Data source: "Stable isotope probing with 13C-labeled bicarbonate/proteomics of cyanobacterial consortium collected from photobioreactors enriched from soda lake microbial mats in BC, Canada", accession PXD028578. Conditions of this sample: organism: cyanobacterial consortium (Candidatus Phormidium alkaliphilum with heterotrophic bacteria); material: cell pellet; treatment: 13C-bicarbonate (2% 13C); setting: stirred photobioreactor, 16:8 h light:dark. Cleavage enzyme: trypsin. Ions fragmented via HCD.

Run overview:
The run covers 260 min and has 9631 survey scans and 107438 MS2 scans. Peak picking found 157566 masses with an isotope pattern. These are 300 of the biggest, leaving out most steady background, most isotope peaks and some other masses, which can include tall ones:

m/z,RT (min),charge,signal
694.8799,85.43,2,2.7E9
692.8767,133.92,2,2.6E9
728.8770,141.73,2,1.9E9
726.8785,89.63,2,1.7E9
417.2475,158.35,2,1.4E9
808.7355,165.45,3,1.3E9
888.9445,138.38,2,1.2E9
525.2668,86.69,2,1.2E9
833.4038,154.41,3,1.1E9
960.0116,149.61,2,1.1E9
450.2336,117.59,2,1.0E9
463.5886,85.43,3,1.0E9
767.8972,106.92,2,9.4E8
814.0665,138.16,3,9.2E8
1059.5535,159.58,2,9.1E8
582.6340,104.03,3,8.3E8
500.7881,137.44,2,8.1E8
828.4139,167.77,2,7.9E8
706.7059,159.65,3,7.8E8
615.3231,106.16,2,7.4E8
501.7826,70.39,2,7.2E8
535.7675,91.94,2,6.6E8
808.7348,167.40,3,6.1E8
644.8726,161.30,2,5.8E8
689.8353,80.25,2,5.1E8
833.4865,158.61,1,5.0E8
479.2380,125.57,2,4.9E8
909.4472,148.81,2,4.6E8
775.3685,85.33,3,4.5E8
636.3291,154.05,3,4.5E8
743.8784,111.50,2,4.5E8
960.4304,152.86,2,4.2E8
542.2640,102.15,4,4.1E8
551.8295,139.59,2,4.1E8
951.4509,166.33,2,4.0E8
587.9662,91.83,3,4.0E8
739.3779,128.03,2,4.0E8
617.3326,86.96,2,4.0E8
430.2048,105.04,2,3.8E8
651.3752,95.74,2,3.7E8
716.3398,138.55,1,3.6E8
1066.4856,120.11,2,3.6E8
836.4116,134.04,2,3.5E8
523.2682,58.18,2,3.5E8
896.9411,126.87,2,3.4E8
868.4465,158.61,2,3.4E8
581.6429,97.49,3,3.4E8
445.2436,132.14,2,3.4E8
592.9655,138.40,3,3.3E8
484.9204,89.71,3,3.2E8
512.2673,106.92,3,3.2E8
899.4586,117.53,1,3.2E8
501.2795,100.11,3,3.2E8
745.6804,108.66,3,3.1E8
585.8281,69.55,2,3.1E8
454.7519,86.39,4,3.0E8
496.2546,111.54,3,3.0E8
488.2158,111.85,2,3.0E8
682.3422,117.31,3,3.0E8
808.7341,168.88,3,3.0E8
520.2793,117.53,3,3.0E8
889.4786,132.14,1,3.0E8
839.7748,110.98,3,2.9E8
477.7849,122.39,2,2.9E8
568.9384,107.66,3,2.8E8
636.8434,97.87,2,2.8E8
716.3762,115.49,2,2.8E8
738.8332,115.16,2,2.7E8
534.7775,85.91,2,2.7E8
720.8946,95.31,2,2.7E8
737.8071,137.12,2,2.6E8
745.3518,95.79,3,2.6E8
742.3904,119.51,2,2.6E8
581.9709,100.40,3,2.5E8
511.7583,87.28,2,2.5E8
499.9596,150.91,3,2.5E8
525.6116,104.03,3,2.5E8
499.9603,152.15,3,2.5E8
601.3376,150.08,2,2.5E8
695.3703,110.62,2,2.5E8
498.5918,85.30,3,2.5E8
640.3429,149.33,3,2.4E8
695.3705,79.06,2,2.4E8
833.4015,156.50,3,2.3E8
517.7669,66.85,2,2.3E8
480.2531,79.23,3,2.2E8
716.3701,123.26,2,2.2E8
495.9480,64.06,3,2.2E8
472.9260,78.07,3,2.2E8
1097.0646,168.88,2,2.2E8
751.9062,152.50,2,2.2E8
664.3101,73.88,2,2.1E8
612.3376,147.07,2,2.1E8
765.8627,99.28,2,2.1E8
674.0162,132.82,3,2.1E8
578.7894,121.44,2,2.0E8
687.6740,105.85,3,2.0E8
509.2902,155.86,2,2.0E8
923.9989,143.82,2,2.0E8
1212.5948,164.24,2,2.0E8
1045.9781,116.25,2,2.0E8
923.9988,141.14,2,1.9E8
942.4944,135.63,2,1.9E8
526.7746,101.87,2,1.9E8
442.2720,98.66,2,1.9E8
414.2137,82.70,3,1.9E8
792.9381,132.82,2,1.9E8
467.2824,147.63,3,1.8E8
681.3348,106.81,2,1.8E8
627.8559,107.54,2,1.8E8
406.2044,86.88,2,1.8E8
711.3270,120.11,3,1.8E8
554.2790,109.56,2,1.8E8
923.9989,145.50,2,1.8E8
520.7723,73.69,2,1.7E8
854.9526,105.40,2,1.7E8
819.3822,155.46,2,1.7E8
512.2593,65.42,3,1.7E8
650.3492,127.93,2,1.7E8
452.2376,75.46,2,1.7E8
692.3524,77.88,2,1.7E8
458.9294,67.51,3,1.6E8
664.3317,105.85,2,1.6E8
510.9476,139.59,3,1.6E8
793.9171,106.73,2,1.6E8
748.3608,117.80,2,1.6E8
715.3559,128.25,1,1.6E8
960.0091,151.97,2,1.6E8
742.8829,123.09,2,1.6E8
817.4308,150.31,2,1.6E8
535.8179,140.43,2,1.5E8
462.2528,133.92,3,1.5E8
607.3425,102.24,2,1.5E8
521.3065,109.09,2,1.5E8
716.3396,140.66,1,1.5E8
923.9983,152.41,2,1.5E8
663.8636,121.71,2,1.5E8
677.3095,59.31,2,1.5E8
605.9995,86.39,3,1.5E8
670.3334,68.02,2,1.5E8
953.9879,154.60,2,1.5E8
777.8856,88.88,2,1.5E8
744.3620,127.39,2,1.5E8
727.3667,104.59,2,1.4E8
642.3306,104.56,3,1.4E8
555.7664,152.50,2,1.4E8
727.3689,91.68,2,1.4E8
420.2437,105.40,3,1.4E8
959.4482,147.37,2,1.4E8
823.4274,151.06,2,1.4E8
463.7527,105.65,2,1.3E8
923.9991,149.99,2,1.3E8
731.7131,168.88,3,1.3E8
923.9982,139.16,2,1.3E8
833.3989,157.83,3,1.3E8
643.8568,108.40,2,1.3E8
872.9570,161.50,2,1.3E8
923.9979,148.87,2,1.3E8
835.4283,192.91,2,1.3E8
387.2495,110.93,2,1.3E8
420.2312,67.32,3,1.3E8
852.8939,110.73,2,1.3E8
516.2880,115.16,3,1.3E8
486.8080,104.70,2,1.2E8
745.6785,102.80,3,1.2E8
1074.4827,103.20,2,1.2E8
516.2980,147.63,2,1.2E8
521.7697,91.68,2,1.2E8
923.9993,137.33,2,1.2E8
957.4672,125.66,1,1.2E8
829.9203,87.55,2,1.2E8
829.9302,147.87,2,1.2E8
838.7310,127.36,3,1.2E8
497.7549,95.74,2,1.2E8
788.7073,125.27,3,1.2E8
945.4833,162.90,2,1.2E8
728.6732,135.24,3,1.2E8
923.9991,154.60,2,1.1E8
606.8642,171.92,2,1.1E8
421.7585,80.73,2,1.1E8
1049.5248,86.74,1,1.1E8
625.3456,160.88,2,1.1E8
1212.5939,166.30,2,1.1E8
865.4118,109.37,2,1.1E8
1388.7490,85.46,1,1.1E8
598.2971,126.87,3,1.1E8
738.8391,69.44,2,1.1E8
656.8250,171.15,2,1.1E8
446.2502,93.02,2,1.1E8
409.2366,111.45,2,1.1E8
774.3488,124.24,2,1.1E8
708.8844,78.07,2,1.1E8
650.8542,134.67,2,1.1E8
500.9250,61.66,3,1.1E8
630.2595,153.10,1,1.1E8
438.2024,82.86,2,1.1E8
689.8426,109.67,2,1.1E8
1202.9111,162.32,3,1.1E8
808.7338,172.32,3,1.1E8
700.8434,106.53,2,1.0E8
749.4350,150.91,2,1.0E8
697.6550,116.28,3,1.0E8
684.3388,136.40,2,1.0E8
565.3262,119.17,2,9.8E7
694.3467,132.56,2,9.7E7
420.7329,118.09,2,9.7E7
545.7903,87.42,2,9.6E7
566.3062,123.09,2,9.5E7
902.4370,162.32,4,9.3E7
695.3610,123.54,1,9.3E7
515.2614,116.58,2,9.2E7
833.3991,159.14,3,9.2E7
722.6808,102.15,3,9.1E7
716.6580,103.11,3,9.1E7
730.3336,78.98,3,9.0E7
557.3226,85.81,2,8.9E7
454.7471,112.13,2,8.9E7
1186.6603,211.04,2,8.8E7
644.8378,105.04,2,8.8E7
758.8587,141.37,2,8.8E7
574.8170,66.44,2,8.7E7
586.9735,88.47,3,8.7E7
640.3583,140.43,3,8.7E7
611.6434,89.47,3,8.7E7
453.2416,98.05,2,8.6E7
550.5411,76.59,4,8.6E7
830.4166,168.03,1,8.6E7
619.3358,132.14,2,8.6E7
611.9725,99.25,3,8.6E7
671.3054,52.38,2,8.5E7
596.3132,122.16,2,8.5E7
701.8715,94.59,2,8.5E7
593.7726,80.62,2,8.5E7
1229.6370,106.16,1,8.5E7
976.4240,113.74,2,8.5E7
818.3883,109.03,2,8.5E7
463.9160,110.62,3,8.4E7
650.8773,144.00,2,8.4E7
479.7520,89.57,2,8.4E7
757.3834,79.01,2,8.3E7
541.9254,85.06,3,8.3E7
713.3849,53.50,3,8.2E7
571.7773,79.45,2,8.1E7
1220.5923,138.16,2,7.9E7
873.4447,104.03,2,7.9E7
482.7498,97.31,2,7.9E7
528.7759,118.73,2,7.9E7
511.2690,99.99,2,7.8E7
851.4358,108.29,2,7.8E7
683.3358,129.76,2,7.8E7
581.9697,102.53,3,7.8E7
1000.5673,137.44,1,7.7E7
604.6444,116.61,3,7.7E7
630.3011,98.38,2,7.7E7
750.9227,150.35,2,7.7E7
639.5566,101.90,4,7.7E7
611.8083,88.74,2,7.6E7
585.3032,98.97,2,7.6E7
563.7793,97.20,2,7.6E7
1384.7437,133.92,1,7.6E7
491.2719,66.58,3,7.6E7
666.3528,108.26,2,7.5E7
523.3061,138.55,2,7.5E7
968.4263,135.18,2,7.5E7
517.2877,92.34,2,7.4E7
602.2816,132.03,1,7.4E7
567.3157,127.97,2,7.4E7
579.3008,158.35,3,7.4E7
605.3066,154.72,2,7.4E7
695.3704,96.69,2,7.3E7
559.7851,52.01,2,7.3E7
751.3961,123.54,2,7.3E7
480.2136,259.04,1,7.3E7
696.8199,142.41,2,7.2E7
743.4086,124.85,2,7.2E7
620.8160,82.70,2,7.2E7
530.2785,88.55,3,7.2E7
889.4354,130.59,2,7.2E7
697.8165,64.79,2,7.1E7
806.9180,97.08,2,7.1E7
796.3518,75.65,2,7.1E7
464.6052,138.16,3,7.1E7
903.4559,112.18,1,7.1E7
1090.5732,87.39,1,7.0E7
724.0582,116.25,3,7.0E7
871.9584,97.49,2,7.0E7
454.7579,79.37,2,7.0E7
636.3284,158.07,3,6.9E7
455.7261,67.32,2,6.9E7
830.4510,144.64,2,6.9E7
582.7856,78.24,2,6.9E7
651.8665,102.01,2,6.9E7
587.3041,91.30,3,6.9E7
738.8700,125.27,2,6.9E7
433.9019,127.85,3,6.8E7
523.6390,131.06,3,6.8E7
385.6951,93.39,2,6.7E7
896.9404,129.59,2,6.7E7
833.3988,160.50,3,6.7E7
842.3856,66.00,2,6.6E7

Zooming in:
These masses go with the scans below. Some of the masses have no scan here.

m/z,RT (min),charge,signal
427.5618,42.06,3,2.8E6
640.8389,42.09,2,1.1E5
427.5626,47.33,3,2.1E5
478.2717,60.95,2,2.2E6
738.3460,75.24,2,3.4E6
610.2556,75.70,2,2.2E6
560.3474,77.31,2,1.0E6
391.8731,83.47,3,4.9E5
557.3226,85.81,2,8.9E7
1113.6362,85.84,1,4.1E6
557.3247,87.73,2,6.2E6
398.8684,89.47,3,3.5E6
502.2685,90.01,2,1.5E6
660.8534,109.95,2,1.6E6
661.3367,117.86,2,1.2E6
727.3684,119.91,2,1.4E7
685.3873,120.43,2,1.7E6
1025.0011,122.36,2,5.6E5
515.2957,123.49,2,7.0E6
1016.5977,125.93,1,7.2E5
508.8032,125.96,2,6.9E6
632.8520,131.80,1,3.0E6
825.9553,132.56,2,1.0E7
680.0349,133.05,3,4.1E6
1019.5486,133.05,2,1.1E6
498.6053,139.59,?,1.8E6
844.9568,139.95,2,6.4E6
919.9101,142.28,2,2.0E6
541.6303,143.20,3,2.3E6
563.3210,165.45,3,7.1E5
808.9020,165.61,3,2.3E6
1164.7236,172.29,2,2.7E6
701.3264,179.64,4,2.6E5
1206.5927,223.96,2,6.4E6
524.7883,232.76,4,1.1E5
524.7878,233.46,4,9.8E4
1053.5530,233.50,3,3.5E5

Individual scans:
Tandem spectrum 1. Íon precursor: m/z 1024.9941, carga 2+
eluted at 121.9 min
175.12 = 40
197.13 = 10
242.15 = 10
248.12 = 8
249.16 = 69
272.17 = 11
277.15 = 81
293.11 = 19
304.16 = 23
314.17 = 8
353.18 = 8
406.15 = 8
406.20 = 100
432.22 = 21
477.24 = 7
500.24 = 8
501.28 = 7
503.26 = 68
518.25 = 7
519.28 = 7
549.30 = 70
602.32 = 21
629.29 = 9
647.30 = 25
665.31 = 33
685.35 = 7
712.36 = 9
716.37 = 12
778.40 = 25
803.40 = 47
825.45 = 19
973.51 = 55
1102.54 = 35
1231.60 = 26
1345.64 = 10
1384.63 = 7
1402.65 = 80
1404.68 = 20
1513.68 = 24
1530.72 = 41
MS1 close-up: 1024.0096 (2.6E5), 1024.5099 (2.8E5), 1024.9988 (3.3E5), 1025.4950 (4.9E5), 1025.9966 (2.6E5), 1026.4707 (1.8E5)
Fragment assignments: y1 +R 175.12 | y2 +E 304.16 | y3 +Q 432.22 | y4 +A 503.26 | y5 +V 602.32 | y6 +N 716.37 | y7 +S 803.40 | y9 +GL 973.51 | y10 +E 1102.54 | y11 +E 1231.60 | y12 +N 1345.64 | y13 +G 1402.65 | y14 +Q 1530.72 | b2 +LY 277.15 | b3 +E 406.20 | b4 +I 519.28 | y13-H2O 1384.63 | y14-NH3 1513.68 | a2 249.16 | internal IQ 242.15 | internal YE 293.11
Candidates, best first: {"LYEIQGNEEGLSNVAQER": "99%"}

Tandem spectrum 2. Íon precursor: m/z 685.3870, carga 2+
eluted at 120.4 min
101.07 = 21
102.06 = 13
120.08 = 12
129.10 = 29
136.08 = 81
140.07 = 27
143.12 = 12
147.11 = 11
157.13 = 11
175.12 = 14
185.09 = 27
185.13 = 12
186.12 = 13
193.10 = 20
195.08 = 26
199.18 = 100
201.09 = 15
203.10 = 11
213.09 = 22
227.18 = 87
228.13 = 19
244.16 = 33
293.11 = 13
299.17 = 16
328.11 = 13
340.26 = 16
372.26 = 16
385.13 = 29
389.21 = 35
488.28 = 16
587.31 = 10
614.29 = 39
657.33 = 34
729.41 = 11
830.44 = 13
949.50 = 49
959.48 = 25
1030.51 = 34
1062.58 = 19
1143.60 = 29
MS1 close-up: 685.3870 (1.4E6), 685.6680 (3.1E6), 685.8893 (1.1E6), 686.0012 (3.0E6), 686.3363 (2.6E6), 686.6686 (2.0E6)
Fragment assignments: y1 +K 147.11 | y3 +NQ 389.21 | y4 +V 488.28 | y7 +DNL 830.44 | y8 +E 959.48 | y9 +A 1030.51 | y10 +L 1143.60 | b2 +IL 227.18 | b3 +L 340.26 | y1-H2O 129.10 | a2 199.18 | Q immonium 101.07 | E immonium 102.06
Candidates, best first: {"ILLAEDNLVNQK": "99%"}

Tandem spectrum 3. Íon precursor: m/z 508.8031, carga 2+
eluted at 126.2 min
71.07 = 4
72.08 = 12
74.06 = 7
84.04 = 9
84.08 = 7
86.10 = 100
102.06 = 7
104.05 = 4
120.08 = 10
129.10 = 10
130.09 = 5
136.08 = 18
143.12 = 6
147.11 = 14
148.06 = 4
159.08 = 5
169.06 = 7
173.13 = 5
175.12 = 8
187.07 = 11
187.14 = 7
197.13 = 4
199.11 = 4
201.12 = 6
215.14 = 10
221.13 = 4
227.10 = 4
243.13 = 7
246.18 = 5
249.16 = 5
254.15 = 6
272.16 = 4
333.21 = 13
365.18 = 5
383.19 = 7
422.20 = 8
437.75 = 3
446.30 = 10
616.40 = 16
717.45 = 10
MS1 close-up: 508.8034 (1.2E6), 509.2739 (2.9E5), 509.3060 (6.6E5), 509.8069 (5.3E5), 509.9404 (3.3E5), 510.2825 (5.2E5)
Fragment assignments: y1 +K 147.11 | y2 +V 246.18 | y3 +S 333.21 | y4 +I 446.30 | y6 +GI 616.40 | y7 +T 717.45 | b2 +EG 187.07 | y1-H2O 129.10 | y1-NH3 130.09 | b2-H2O 169.06 | b4-H2O 383.19 | a1 102.06 | a2 159.08 | a3 272.16 | internal IS-CO 173.13 | internal LT-CO 187.14 | internal LT-H2O 197.13 | internal IS 201.12 | internal LT 215.14 | V immonium 72.08 | T immonium 74.06 | E-H2O immonium 84.04 | K-NH3 immonium 84.08 | L/I immonium 86.10
Candidates, best first: {"EGLTGIISVK": "99%"}

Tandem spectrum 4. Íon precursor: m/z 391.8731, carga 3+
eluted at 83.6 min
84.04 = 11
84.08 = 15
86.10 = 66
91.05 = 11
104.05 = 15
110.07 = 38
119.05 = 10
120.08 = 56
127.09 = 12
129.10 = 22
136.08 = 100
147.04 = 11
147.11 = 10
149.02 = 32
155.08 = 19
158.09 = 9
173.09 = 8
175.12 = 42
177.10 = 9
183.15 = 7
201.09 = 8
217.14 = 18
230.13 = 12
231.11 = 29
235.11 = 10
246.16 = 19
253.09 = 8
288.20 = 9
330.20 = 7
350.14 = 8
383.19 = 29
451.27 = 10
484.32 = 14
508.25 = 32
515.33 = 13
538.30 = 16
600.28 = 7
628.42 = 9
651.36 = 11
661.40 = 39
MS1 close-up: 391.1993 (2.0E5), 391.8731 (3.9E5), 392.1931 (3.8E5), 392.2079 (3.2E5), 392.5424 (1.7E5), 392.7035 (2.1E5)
Fragment assignments: y1 +R 175.12 | y2 +L 288.20 | y3 +Y 451.27 | y5 +PL 661.40 | y1-NH3 158.09 | internal PDH 350.14 | L/I immonium 86.10 | H immonium 110.07 | Y immonium 136.08
Candidates, best first: {"YPDHPLYLR": "99%"}

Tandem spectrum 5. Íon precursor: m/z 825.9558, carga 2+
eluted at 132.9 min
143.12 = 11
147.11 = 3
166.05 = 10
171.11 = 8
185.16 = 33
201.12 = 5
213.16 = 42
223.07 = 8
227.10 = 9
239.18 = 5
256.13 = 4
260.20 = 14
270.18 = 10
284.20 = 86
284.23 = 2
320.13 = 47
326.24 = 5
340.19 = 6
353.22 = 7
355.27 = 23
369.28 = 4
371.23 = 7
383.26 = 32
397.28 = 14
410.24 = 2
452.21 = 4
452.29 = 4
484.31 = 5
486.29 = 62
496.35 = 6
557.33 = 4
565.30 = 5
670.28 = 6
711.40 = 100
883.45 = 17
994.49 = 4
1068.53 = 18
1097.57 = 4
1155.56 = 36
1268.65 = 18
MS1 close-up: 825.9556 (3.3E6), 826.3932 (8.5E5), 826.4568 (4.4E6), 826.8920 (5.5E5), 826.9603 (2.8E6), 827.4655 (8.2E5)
Fragment assignments: y1 +K 147.11 | y2 +L 260.20 | y4 +PE 486.29 | y5 +A 557.33 | y7 +PG 711.40 | y9 +GD 883.45 | y11 +GQ 1068.53 | y12 +S 1155.56 | y13 +L 1268.65 | b2 +LV 213.16 | b3 +A 284.20 | b4 +V 383.26 | b5 +L 496.35 | y3-H2O 371.23 | a2 185.16 | a4 355.27 | internal VA-CO 143.12 | internal VA 171.11 | internal LS 201.12 | internal PE 227.10 | internal VAV 270.18 | internal PEL 340.19 | internal PGAPE 452.21 | internal PGAPEL 565.30
Candidates, best first: {"LVAVLSGQGDPGAPELK": "99%"}

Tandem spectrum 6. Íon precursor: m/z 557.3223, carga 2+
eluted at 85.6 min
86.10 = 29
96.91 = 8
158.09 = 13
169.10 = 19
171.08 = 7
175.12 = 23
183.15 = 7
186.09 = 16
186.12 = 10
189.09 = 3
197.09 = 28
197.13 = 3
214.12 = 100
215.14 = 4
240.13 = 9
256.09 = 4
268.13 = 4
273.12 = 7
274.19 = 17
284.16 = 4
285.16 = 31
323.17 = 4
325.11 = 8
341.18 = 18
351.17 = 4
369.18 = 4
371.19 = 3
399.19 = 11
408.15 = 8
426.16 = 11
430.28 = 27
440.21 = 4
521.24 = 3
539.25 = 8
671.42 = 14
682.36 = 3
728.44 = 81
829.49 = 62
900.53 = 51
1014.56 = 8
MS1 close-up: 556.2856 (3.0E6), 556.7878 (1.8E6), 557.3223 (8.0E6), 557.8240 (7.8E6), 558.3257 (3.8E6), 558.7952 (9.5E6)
Fragment assignments: y1 +R 175.12 | y2 +V 274.19 | y4 +GV 430.28 | y6 +LQ 671.42 | y7 +G 728.44 | y8 +T 829.49 | y9 +A 900.53 | y10 +N 1014.56 | b2 +VN 214.12 | b3 +A 285.16 | y1-NH3 158.09 | b2-NH3 197.09 | b3-NH3 268.13 | b4-NH3 369.18 | a2 186.12 | internal NA 186.09 | L/I immonium 86.10
Candidates, best first: {"VNATGLQGVVR": "99%"}

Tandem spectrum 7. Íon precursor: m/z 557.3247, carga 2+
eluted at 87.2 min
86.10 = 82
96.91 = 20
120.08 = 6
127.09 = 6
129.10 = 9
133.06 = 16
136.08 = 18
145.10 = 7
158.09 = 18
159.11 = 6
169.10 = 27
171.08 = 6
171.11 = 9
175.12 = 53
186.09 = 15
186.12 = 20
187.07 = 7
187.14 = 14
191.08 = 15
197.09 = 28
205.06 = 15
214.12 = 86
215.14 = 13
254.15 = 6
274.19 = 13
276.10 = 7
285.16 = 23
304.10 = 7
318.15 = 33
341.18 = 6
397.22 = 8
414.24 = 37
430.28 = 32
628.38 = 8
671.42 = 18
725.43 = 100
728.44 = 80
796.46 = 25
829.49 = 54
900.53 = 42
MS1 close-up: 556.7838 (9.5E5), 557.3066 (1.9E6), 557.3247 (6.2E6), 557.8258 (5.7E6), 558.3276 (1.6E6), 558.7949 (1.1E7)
Same precursor as scan 6, but 2 min later. Recurring here: scan 6's b3, y1, y2, y4, y6, y7, y8 and y9.
Fragment assignments: y1 +R 175.12 | y2 +V 274.19 | y4 +GV 430.28 | y6 +LQ 671.42 | y7 +G 728.44 | y8 +T 829.49 | y9 +A 900.53 | b2 +VN 214.12 | b3 +A 285.16 | y1-NH3 158.09 | b2-NH3 197.09 | a2 186.12 | internal GL 171.11 | internal NA 186.09 | L/I immonium 86.10
Candidates, best first: {"VNATGLQGVVR": "99%"}

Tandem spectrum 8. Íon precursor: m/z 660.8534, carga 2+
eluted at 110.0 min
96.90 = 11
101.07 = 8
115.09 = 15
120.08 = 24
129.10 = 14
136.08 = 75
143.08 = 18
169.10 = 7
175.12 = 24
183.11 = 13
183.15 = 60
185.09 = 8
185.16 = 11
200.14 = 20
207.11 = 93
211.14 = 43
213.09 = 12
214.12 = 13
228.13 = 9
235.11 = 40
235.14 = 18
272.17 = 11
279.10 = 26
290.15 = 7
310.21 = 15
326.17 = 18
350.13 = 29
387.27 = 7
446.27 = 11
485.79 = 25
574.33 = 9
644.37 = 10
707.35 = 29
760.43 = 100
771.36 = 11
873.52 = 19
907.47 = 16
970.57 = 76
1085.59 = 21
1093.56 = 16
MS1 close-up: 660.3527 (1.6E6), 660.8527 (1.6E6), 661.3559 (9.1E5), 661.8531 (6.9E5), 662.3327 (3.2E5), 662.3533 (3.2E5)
Fragment assignments: y1 +R 175.12 | y4 +TGL 446.27 | y5 +Q 574.33 | y7 +VS 760.43 | y8 +I 873.52 | y9 +P 970.57 | y9^2+ 485.79 | y10 +D 1085.59 | b2 +AY 235.11 | b3 +D 350.13 | a2 207.11 | internal PI-CO 183.15 | internal DP-CO 185.09 | internal PI 211.14 | internal DP 213.09 | internal YD 279.10 | internal PIV 310.21 | internal DPI 326.17 | Q immonium 101.07 | Y immonium 136.08
Candidates, best first: {"AYDPIVSQTGLR with an M+1 precursor": "90%"}

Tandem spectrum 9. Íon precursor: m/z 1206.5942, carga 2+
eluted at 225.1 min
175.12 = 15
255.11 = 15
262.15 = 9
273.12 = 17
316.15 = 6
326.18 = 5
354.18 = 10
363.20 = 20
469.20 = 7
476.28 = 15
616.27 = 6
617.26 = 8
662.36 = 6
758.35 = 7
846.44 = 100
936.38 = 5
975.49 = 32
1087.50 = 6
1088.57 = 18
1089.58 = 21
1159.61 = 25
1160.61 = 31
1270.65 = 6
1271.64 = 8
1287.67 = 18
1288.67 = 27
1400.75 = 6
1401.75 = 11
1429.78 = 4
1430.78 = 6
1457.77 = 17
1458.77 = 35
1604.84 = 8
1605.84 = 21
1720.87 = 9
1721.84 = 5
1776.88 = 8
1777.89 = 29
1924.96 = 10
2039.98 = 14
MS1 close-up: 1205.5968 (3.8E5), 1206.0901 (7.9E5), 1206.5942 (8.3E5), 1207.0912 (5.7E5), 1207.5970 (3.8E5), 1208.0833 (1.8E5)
Fragment assignments: no assignments
Candidates, best first: no peptide assigned

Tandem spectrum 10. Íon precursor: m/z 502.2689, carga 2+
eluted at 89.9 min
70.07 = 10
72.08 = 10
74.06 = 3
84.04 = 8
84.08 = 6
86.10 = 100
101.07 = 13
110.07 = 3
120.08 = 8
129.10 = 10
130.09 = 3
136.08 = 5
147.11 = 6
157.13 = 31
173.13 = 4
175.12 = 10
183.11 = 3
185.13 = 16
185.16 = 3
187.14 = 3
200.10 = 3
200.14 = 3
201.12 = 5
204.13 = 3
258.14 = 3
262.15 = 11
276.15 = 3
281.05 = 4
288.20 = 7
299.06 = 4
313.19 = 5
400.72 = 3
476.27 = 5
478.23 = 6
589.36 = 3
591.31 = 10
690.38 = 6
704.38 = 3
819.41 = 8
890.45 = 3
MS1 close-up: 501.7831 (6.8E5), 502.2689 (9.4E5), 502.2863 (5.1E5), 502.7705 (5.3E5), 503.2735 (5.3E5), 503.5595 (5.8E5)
Fragment assignments: no assignments
Candidates, best first: unassigned

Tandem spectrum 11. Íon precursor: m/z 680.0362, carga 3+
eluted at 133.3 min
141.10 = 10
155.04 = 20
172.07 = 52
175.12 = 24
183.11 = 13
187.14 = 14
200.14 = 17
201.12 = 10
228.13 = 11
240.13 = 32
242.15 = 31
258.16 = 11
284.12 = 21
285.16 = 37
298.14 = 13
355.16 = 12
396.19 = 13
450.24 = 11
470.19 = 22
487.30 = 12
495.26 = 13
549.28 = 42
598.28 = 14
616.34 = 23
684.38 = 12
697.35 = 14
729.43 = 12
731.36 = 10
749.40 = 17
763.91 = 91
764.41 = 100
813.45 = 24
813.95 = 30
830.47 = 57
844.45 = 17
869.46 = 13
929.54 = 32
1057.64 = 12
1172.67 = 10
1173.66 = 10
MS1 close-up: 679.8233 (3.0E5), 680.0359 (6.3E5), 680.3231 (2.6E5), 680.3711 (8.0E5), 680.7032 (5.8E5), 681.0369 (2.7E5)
Fragment assignments: y1 +R 175.12 | y8 929.54 | y9 +K 1057.64 | y10 +D 1172.67 | y14^2+ 763.91 | y15^2+ +V 813.45 | b2 +GN 172.07 | b3 +I 285.16 | b2-NH3 155.04 | b4-NH3 396.19 | b5-NH3 495.26 | internal PAD 284.12 | internal PADA 355.16 | internal PADAD 470.19 | internal PADADK 598.28 | y14^2+ 13C 764.41 | y15^2+ 13C 813.95 | y10 13C 1173.66
Candidates, best first: {"GNIQVPADADKATLERLAR": "90%"}

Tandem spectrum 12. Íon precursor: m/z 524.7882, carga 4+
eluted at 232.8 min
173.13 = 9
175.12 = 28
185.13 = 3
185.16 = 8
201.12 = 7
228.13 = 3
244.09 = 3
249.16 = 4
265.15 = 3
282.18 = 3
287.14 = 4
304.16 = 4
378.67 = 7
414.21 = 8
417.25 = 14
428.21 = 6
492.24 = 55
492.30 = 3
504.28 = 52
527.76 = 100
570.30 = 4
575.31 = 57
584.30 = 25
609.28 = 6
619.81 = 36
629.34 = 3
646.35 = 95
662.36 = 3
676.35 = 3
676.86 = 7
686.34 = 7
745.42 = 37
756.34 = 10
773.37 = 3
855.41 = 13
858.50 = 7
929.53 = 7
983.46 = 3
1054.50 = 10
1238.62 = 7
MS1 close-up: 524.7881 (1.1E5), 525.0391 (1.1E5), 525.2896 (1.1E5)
Fragment assignments: y1 +R 175.12 | y2 +E 304.16 | y3 +L 417.25 | y4 +S 504.28 | y5 +A 575.31 | y6 +A 646.35 | y7 +V 745.42 | y8 +L 858.50 | y9 +A 929.53 | b5 609.28 | b6 +F 756.34 | b6^2+ 378.67 | b7 +V 855.41 | b7^2+ 428.21 | b8 +Q 983.46 | b8^2+ 492.24 | b9 +A 1054.50 | b9^2+ 527.76 | b10^2+ +L 584.30 | b11 +A 1238.62 | b11^2+ 619.81 | b12^2+ +L 676.35 | y2-NH3 287.14 | internal SL-CO 173.13 | internal AL 185.13 | internal SL 201.12 | internal VQ 228.13
Candidates, best first: {"DRHAEFVQALALVAASLER": "99%"}

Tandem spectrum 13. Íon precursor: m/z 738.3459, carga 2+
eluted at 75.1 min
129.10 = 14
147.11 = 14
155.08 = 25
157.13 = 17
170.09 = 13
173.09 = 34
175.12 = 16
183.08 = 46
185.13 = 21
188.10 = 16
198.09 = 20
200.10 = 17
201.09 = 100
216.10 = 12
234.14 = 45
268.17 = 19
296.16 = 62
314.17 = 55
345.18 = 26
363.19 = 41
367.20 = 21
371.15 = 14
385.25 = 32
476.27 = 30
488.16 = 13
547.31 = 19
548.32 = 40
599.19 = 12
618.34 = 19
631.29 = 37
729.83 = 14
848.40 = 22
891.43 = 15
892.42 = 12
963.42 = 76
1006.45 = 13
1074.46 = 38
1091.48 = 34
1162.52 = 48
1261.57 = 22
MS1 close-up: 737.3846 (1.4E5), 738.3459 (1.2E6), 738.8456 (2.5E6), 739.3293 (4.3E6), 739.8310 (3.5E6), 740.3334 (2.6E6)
Fragment assignments: y1 +K 147.11 | y2 +S 234.14 | y3 +E 363.19 | y4 +I 476.27 | y5 +A 547.31 | y6 +A 618.34 | y8 +DD 848.40 | y9 +D 963.42 | y10 +Q 1091.48 | y11 +A 1162.52 | b2 +EA 201.09 | b3 +L 314.17 | y1-H2O 129.10 | y3-H2O 345.18 | y10-NH3 1074.46 | b2-H2O 183.08 | b3-H2O 296.16 | b4-H2O 367.20 | a2 173.09 | p-NH3^2+ 729.83 | internal AL-CO 157.13 | internal AL 185.13 | internal AQ 200.10
Candidates, best first: {"EALAQDDDAAIESK": "99%"}

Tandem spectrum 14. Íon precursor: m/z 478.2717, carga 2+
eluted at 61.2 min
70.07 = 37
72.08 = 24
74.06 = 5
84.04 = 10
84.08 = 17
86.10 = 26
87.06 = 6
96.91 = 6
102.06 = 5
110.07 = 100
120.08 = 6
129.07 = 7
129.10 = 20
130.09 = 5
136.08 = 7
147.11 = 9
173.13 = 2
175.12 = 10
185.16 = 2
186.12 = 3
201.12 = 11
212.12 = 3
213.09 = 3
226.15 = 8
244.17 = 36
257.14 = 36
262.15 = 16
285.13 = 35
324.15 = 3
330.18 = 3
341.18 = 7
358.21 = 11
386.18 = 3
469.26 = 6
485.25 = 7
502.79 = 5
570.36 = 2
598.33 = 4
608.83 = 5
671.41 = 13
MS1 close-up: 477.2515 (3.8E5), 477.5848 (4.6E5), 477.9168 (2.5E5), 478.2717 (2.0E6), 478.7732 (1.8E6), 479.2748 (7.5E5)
Fragment assignments: y1 +K 147.11 | y2 +P 244.17 | y3 +N 358.21 | y5 +VI 570.36 | y6 +T 671.41 | b2 +HF 285.13 | b3 +T 386.18 | b4 +V 485.25 | b5 +I 598.33 | y1-H2O 129.10 | y1-NH3 130.09 | y2-H2O 226.15 | y3-NH3 341.18 | a2 257.14 | p-H2O^2+ 469.26 | internal TV-CO 173.13 | internal TV 201.12 | P immonium 70.07 | V immonium 72.08 | T immonium 74.06 | K-NH3 immonium 84.08 | L/I immonium 86.10 | N immonium 87.06 | H immonium 110.07 | F immonium 120.08
Candidates, best first: {"HFTVINPK": "99%"}

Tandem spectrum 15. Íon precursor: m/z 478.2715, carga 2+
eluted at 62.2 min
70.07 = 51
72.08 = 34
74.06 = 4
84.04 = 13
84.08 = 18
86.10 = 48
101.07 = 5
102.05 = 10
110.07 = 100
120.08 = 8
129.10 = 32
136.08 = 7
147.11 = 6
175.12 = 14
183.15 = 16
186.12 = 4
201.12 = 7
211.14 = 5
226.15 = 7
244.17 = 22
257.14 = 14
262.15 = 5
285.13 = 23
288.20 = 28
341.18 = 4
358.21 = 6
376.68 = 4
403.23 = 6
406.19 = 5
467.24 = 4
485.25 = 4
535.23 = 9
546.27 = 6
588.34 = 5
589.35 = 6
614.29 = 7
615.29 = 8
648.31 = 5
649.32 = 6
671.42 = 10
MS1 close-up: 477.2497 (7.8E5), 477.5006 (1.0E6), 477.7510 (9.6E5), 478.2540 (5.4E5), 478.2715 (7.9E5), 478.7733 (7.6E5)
The same precursor as scan 14. Shared peaks include scan 14's b2, b4, y1, y2 and y3.
Fragment assignments: y1 +K 147.11 | y2 +P 244.17 | y3 +N 358.21 | b2 +HF 285.13 | b4 +TV 485.25 | y1-H2O 129.10 | y2-H2O 226.15 | y3-NH3 341.18 | b4-H2O 467.24 | a2 257.14 | internal TV 201.12 | P immonium 70.07 | V immonium 72.08 | T immonium 74.06 | K-NH3 immonium 84.08 | L/I immonium 86.10 | H immonium 110.07 | F immonium 120.08
Candidates, best first: {"HFTVINPK": "99%"}

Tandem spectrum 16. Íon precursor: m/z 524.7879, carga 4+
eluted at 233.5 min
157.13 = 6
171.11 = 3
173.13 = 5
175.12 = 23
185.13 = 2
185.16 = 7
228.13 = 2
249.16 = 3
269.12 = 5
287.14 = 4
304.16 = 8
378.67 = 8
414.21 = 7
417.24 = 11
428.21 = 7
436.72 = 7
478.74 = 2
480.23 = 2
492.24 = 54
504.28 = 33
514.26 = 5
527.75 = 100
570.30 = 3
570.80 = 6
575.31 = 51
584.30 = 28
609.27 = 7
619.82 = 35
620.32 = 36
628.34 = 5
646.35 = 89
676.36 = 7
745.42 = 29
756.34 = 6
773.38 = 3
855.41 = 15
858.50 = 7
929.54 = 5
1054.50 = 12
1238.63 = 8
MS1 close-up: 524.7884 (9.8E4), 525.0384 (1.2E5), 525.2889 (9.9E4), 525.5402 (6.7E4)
The same precursor as scan 12. Shared peaks include that scan's y2, y3, y4, y5, y6, y7, y8 and y9.
Fragment assignments: y1 +R 175.12 | y2 +E 304.16 | y3 +L 417.24 | y4 +S 504.28 | y5 +A 575.31 | y6 +A 646.35 | y7 +V 745.42 | y8 +L 858.50 | y9 +A 929.54 | b4 480.23 | b5 +E 609.27 | b6 +F 756.34 | b6^2+ 378.67 | b7 +V 855.41 | b7^2+ 428.21 | b8^2+ +Q 492.24 | b9 +A 1054.50 | b9^2+ 527.75 | b10^2+ +L 584.30 | b11 +A 1238.63 | b11^2+ 619.82 | b12^2+ +L 676.36 | y2-NH3 287.14 | y6-H2O 628.34 | internal AL-CO 157.13 | internal VA 171.11 | internal AL 185.13 | internal VQ 228.13 | b11^2+ 13C 620.32
Candidates, best first: {"DRHAEFVQALALVAASLER": "99%"}

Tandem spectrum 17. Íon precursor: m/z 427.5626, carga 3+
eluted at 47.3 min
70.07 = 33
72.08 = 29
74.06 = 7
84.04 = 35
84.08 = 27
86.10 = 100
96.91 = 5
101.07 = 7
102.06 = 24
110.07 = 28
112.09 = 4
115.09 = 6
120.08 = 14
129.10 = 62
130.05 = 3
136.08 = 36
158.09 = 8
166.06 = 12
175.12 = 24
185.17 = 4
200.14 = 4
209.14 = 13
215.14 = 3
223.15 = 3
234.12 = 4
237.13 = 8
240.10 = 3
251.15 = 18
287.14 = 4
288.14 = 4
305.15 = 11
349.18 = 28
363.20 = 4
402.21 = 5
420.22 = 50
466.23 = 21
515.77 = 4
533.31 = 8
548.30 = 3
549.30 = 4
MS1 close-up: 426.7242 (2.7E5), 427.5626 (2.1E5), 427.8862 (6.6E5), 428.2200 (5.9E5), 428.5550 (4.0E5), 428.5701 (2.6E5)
Fragment assignments: y1 +R 175.12 | y8^2+ 466.23 | y9^2+ +V 515.77 | b2 +IH 251.15 | y1-NH3 158.09 | a2 223.15 | internal HV-CO 209.14 | internal HV 237.13 | P immonium 70.07 | V immonium 72.08 | T immonium 74.06 | E-H2O immonium 84.04 | L/I immonium 86.10 | E immonium 102.06 | H immonium 110.07 | R-NH3 immonium 112.09
Candidates, best first: {"IHVPTDRETGR": "90%"}

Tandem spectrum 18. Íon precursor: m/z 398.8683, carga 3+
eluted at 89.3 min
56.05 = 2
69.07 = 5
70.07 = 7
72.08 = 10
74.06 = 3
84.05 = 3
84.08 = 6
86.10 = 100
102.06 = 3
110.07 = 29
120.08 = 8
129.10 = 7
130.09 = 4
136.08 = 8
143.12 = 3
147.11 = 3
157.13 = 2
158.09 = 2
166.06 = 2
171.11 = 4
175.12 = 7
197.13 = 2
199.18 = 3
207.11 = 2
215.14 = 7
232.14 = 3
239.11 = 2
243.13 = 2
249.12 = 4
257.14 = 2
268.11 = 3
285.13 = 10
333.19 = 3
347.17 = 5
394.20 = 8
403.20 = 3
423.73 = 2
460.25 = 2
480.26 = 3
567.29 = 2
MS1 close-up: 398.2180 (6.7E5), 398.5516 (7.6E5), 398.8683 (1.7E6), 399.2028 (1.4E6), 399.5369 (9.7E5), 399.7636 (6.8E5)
Fragment assignments: y1 +R 175.12 | y2 +G 232.14 | y3 +T 333.19 | y4 +F 480.26 | y5 +S 567.29 | y7^2+ +HT 403.20 | b2 +LE 243.13 | y1-NH3 158.09 | y7-H2O^2+ 394.20 | a2 215.14 | internal HT 239.11 | internal FT 249.12 | internal FH-CO 257.14 | internal FH 285.13 | T immonium 74.06 | E-H2O immonium 84.05 | L/I immonium 86.10 | E immonium 102.06 | H immonium 110.07 | F immonium 120.08
Candidates, best first: {"LEFHTSFTGR": "99%"}

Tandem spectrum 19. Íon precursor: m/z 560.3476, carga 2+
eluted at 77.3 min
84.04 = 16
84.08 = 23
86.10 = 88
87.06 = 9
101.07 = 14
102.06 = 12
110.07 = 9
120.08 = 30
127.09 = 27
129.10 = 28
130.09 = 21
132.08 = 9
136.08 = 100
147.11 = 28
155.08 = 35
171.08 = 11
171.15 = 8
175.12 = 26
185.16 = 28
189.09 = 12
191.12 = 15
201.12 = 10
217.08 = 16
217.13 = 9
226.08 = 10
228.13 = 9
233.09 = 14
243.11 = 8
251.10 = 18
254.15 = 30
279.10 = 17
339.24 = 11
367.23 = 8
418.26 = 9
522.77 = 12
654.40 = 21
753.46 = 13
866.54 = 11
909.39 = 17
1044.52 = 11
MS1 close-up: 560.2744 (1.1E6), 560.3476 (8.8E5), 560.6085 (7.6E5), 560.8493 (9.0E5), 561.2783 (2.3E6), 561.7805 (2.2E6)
Fragment assignments: y1 +K 147.11 | y4 +ATV 418.26 | y6 +HV 654.40 | y7 +V 753.46 | y8 +L 866.54 | b2 +GP 155.08 | b3 +V 254.15 | b4 +L 367.23 | y1-H2O 129.10 | y1-NH3 130.09 | a2 127.09 | a4 339.24 | K-NH3 immonium 84.08 | L/I immonium 86.10 | H immonium 110.07
Candidates, best first: {"GPVLVHVATVK": "99%"}

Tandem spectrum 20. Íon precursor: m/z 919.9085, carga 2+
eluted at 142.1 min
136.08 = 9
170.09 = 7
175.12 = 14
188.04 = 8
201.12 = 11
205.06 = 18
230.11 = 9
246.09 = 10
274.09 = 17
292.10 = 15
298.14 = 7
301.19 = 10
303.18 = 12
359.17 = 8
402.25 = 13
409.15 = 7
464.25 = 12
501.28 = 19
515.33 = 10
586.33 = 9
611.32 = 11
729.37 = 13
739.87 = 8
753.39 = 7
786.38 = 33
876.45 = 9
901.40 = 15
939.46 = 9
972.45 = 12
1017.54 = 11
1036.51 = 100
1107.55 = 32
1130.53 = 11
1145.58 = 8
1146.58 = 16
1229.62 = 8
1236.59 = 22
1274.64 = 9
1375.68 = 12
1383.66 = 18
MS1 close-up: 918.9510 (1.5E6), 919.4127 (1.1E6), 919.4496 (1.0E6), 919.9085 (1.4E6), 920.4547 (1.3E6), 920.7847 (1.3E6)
Fragment assignments: y3 +GPK 301.19 | y4 +Y 464.25 | y5 +F 611.32 | y7 +AA 753.39 | y9 +GE 939.46 | y10 +P 1036.51 | y11 +A 1107.55 | y12 +E 1236.59 | y13 +F 1383.66 | b2 +GM[Oxidation] 205.06 | b3 +S 292.10 | b3-H2O 274.09 | internal EAP 298.14 | Y immonium 136.08
Candidates, best first: {"GM[Oxidation]SYFEAPGEAAFYGPK with an M+1 precursor": "99%"}

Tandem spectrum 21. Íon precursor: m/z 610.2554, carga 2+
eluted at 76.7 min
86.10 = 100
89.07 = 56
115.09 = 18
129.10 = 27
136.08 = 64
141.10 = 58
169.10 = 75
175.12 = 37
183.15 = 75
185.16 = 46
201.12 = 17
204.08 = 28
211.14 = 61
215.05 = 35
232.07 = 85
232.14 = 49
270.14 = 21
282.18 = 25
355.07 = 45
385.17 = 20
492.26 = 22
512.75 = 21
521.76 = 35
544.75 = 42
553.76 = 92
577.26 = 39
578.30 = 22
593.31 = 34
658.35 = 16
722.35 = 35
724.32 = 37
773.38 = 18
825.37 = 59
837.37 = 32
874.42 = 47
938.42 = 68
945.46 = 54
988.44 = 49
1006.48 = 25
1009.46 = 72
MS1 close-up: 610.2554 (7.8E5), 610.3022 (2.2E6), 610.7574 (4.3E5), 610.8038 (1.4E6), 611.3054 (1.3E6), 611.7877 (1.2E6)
Fragment assignments: y1 +R 175.12 | y2 +G 232.14 | y5 +TED 577.26 | y6 +F 724.32 | y7 +T 825.37 | y8 +Y 988.44 | b2 +AC[Carbamidomethyl] 232.07 | a2 204.08 | Y immonium 136.08
Candidates, best first: {"AC[Carbamidomethyl]YTFTEDGR": "99%"}

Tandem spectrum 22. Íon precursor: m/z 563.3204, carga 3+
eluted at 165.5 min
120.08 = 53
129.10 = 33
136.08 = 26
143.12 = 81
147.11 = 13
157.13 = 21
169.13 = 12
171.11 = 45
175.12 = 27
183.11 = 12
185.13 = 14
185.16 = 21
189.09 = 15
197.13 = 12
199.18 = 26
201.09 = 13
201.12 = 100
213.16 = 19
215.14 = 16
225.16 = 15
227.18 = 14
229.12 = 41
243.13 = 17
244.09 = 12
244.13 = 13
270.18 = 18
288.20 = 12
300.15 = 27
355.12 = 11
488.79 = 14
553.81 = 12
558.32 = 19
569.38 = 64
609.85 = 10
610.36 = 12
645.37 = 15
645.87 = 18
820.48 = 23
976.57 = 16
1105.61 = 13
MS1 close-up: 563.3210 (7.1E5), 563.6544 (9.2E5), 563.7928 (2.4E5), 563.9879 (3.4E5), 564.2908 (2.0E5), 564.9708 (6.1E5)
Fragment assignments: y1 +R 175.12 | y8 976.57 | y8^2+ 488.79 | y11^2+ +EAL 645.37 | b2 +GL 171.11 | b3 +V 270.18 | a2 143.12 | F immonium 120.08 | y11^2+ 13C 645.87
Candidates, best first: {"GLVEEALGIFR[Methyl]NISR": "35%"}

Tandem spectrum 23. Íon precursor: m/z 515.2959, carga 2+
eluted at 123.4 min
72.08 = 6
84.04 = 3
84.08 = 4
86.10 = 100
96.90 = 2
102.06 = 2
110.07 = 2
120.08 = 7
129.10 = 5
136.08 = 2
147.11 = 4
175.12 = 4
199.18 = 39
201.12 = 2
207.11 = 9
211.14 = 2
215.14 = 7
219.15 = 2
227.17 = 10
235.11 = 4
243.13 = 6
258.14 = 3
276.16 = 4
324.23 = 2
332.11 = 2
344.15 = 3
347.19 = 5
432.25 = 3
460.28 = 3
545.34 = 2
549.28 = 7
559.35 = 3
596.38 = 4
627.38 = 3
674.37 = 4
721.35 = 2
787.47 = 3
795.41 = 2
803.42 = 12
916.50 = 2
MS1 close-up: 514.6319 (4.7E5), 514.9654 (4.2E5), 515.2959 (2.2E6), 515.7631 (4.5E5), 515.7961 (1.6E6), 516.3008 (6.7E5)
Fragment assignments: y1 +K 147.11 | y2 +E 276.16 | y3 +A 347.19 | y4 +L 460.28 | y5 +V 559.35 | y6 +D 674.37 | y7 +E 803.42 | y8 +L 916.50 | b2 +LL 227.17 | y1-H2O 129.10 | y2-H2O 258.14 | a2 199.18 | internal LE-CO 215.14 | internal LE 243.13 | internal EDV 344.15 | V immonium 72.08 | E-H2O immonium 84.04 | K-NH3 immonium 84.08 | L/I immonium 86.10 | E immonium 102.06
Candidates, best first: {"LLEDVLAEK": "99%"}

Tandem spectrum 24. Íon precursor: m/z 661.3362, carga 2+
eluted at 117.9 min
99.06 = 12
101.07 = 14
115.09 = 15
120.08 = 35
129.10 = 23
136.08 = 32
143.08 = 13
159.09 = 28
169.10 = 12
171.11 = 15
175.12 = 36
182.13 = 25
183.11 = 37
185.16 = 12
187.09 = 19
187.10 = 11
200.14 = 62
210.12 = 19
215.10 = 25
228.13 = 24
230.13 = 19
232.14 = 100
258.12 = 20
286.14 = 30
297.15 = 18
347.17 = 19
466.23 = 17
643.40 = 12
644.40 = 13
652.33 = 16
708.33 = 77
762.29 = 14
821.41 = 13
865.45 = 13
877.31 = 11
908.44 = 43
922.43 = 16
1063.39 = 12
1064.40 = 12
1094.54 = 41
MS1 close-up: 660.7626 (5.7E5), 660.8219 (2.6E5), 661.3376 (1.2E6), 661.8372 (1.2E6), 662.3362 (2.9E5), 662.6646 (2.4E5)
Fragment assignments: y1 +R 175.12 | y2 +G 232.14 | y3 +N[Deamidated] 347.17 | y6 +PTY 708.33 | y7 +L 821.41 | y8 +S 908.44 | y10 +SV 1094.54 | b2 +QV 228.13 | b2-H2O 210.12 | b3-H2O 297.15 | a1 101.07 | a2 200.14 | p-H2O^2+ 652.33 | Y immonium 136.08
Candidates, best first: {"QVSVSLPTYN[Deamidated]GR": "90%"}

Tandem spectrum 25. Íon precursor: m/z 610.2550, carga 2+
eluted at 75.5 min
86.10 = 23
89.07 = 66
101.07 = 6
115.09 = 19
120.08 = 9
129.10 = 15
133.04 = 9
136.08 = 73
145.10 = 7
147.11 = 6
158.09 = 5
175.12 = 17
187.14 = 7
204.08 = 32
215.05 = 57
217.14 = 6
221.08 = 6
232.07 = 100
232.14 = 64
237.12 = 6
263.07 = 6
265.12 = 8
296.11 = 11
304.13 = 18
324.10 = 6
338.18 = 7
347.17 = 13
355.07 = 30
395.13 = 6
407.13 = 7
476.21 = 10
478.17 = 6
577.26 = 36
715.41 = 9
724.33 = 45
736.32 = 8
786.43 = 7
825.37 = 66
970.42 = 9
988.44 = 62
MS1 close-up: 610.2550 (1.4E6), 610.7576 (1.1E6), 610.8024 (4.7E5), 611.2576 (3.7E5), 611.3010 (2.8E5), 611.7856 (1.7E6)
The same precursor as scan 21. Shared peaks include that scan's b2, y1, y2, y5, y6, y7 and y8.
Fragment assignments: y1 +R 175.12 | y2 +G 232.14 | y3 +D 347.17 | y4 +E 476.21 | y5 +T 577.26 | y6 +F 724.33 | y7 +T 825.37 | y8 +Y 988.44 | b2 +AC[Carbamidomethyl] 232.07 | b3 +Y 395.13 | y1-NH3 158.09 | y8-H2O 970.42 | b4-H2O 478.17 | a2 204.08 | internal YT-CO 237.12 | internal YT 265.12 | internal C[Carbamidomethyl]Y-CO 296.11 | internal C[Carbamidomethyl]Y 324.10 | F immonium 120.08 | C(cam) immonium 133.04 | Y immonium 136.08
Candidates, best first: {"AC[Carbamidomethyl]YTFTEDGR": "99%"}

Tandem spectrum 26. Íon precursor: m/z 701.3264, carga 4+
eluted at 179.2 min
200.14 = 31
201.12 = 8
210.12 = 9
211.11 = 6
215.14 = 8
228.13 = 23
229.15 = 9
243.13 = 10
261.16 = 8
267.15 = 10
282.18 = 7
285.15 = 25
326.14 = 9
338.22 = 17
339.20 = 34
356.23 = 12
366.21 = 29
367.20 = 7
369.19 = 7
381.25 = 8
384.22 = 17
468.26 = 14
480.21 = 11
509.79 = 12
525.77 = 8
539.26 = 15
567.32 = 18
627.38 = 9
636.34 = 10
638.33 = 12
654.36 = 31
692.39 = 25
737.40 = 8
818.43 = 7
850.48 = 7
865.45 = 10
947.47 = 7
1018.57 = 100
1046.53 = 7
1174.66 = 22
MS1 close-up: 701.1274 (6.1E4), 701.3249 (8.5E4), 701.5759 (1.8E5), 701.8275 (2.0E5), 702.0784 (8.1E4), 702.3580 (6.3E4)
Fragment assignments: no assignments
Candidates, best first: unknown

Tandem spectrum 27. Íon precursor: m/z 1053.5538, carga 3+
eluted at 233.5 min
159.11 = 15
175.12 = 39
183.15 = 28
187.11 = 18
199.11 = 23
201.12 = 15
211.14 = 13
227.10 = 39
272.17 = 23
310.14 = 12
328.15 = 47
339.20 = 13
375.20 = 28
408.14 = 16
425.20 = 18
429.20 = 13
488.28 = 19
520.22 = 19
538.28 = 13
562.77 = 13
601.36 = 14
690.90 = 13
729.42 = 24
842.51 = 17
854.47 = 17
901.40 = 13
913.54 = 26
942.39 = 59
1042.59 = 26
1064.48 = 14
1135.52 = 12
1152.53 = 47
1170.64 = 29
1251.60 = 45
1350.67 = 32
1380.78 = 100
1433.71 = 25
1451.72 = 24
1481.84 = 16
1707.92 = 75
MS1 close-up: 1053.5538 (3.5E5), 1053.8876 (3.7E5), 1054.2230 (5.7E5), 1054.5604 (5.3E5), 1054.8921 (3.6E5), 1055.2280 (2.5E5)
Fragment assignments: y1 +R 175.12 | y3 +AE 375.20 | y4 +I 488.28 | y5 +I 601.36 | y6 +Q 729.42 | y7 +I 842.51 | y8 +A 913.54 | y9 +E 1042.59 | y10 +Q 1170.64 | y12 +PI 1380.78 | y12^2+ 690.90 | y13 +T 1481.84 | y15 +PE 1707.92 | y15^2+ 854.47 | b2 +SV 187.11 | b9 942.39 | b10^2+ +P 520.22 | b11 +I 1152.53 | b12 +V 1251.60 | b13 +V 1350.67 | b14 +T 1451.72 | b14-H2O 1433.71 | a2 159.11 | internal PI-CO 183.15 | internal TP 199.11 | internal VT 201.12 | internal PI 211.14 | internal PE 227.10 | internal TPE-H2O 310.14 | internal TPE 328.15 | internal PIQ 339.20 | internal PETP 425.20 | internal TPET 429.20 | internal PETPI 538.28
Candidates, best first: {"SVADVMSHDPIVVTPETPIQEAIQIIAER": "99%"}

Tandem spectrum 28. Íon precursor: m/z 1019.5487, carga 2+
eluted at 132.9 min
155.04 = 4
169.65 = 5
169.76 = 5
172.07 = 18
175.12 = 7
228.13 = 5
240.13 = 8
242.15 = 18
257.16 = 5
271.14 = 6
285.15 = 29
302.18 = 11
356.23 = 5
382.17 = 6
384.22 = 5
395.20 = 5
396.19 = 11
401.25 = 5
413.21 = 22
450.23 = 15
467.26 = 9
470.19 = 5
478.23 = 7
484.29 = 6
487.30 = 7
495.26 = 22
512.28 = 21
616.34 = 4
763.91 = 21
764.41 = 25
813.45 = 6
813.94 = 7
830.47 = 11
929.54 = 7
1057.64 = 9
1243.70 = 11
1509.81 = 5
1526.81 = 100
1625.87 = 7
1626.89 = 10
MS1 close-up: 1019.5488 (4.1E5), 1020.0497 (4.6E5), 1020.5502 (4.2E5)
Same neutral mass as scan 11, at another charge and at about the same time. Shared peaks include scan 11's b2, b3, y1, y8, y9, y14^2+ and y15^2+.
Fragment assignments: y1 +R 175.12 | y8 929.54 | y9 +K 1057.64 | y11 +AD 1243.70 | y14 +PAD 1526.81 | y14^2+ 763.91 | y15 +V 1625.87 | y15^2+ 813.45 | b2 +GN 172.07 | b3 +I 285.15 | b4 +Q 413.21 | b5 +V 512.28 | y14-NH3 1509.81 | b2-NH3 155.04 | b4-H2O 395.20 | b4-NH3 396.19 | b5-NH3 495.26 | a3 257.16 | a5 484.29 | internal NI 228.13 | internal IQ 242.15 | internal PADAD 470.19 | y14^2+ 13C 764.41 | y15 13C 1626.89
Candidates, best first: {"GNIQVPADADKATLERLAR": "90%"}

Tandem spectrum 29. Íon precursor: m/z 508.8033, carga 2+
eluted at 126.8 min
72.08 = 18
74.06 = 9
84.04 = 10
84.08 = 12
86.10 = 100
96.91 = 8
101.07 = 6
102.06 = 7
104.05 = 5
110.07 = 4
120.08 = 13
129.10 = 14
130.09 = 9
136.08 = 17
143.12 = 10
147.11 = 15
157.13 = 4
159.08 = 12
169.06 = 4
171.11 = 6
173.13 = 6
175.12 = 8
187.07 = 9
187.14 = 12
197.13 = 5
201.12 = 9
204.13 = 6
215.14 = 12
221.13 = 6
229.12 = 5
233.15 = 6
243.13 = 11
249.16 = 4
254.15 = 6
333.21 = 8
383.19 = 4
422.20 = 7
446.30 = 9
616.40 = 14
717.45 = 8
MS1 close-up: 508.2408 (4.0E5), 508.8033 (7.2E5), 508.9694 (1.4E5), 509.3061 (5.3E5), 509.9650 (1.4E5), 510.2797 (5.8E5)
The same precursor as scan 3. The peaks in common include scan 3's b2, y1, y3, y4, y6 and y7.
Fragment assignments: y1 +K 147.11 | y3 +SV 333.21 | y4 +I 446.30 | y6 +GI 616.40 | y7 +T 717.45 | b2 +EG 187.07 | y1-H2O 129.10 | y1-NH3 130.09 | b2-H2O 169.06 | b4-H2O 383.19 | a1 102.06 | a2 159.08 | internal GL-CO 143.12 | internal GL 171.11 | internal IS-CO 173.13 | internal LT-CO 187.14 | internal LT-H2O 197.13 | internal IS 201.12 | internal LT 215.14 | V immonium 72.08 | T immonium 74.06 | E-H2O immonium 84.04 | K-NH3 immonium 84.08 | L/I immonium 86.10
Candidates, best first: {"EGLTGIISVK": "99%"}

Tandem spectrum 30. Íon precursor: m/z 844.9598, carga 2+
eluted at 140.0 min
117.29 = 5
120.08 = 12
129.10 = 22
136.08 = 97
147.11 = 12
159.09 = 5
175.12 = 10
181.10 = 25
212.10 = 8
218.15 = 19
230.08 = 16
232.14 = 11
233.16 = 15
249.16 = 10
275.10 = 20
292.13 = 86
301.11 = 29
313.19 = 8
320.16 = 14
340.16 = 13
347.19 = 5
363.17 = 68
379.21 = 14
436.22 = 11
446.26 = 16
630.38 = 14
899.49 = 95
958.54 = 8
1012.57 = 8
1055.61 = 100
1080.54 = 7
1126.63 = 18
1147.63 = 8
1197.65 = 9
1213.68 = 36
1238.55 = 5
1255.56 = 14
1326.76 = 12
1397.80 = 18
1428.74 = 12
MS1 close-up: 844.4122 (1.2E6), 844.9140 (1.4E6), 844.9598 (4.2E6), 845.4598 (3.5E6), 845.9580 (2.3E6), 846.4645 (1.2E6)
Fragment assignments: y1 +R 175.12 | y8 899.49 | y9 +L 1012.57 | y10 +N 1126.63 | y11 +A 1197.65 | y14 +SGS 1428.74 | a2 233.16 | F immonium 120.08
Candidates, best first: {"LFSGSANLPLSQEVAR": "90%"}

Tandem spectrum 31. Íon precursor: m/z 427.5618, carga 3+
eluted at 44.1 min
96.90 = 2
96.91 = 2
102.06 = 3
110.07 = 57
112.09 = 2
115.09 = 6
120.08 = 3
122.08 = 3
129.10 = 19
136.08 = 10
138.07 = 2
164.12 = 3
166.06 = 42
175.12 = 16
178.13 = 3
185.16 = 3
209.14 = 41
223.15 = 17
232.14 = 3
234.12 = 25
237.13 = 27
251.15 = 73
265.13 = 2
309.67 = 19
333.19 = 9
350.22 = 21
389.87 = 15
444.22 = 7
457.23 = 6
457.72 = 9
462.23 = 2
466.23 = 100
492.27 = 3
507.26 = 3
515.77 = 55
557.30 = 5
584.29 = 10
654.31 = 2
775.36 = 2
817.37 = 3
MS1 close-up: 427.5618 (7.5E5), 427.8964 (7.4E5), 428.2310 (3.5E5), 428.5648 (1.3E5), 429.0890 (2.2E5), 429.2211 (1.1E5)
Same precursor as scan 17, but 3 min earlier. Shared peaks include scan 17's b2, y1, y8^2+ and y9^2+.
Fragment assignments: y1 +R 175.12 | y2 +G 232.14 | y3 +T 333.19 | y4 +E 462.23 | y5^2+ +R 309.67 | y8^2+ +PTD 466.23 | y9^2+ +V 515.77 | y10^2+ +H 584.29 | y10^3+ 389.87 | b2 +IH 251.15 | b3 +V 350.22 | y4-H2O 444.22 | y8-H2O^2+ 457.23 | y8-NH3^2+ 457.72 | y9-NH3^2+ 507.26 | a2 223.15 | internal HV-CO 209.14 | internal HV 237.13 | E immonium 102.06 | H immonium 110.07 | R-NH3 immonium 112.09
Candidates, best first: {"IHVPTDRETGR": "99%"}

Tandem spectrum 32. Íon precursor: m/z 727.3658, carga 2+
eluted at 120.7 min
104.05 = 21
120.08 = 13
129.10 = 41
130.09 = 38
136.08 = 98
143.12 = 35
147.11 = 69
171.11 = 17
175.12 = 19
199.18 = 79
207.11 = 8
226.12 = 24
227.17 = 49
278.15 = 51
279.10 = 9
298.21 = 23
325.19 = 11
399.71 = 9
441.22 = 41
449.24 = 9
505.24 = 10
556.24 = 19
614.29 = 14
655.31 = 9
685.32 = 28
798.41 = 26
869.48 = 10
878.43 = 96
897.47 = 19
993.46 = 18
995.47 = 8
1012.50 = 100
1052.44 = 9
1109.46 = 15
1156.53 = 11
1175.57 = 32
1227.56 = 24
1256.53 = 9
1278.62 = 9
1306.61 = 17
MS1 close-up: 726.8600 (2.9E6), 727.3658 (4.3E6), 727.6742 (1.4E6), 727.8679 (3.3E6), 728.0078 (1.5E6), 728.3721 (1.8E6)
Fragment assignments: y1 +R 175.12 | y4 +SNE 505.24 | y7 +PYI 878.43 | y8 +D 993.46 | y9 +Y 1156.53 | y10 +A 1227.56 | y10^2+ 614.29 | b2 +LI 227.17 | b3 +A 298.21 | a2 199.18 | Y immonium 136.08
Candidates, best first: {"LIAYDPYISNER": "90%"}
Probably co-isolated: RDNVEALVDYMK, 2+, precursor 726.86. Ions: y1 147.11 | y2 278.15 | y3 441.22 | y4 556.24 | y5 655.31 | b6 685.32 | b7 798.41 | b8 897.47 | b9 1012.50 | b10 1175.57 | b11 1306.61

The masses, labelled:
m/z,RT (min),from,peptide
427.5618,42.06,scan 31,IHVPTDRETGR
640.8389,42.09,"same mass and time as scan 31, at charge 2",IHVPTDRETGR
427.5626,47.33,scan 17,IHVPTDRETGR
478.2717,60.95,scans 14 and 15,HFTVINPK
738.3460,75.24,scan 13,EALAQDDDAAIESK
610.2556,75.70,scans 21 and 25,AC[Carbamidomethyl]YTFTEDGR
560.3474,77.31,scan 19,GPVLVHVATVK
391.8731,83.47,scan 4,YPDHPLYLR
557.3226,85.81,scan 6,VNATGLQGVVR
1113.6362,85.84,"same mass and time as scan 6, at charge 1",VNATGLQGVVR
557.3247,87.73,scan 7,VNATGLQGVVR
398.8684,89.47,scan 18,LEFHTSFTGR
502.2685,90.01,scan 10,no label
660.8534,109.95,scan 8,AYDPIVSQTGLR with an M+1 precursor
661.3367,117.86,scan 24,QVSVSLPTYN[Deamidated]GR
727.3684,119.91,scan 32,LIAYDPYISNER
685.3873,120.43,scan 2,ILLAEDNLVNQK
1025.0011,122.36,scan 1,LYEIQGNEEGLSNVAQER
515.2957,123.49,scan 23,LLEDVLAEK
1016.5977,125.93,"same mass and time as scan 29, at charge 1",EGLTGIISVK
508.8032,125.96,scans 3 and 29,EGLTGIISVK
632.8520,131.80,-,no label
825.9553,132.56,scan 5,LVAVLSGQGDPGAPELK
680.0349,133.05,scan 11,GNIQVPADADKATLERLAR
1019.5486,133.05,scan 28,GNIQVPADADKATLERLAR
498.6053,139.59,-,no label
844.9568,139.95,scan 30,LFSGSANLPLSQEVAR
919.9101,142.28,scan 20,GM[Oxidation]SYFEAPGEAAFYGPK with an M+1 precursor
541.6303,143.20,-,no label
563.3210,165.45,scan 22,GLVEEALGIFR[Methyl]NISR (only a guess)
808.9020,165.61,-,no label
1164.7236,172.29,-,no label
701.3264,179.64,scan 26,no label
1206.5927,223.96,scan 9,no label
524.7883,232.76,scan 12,DRHAEFVQALALVAASLER
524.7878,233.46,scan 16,DRHAEFVQALALVAASLER
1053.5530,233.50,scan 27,SVADVMSHDPIVVTPETPIQEAIQIIAER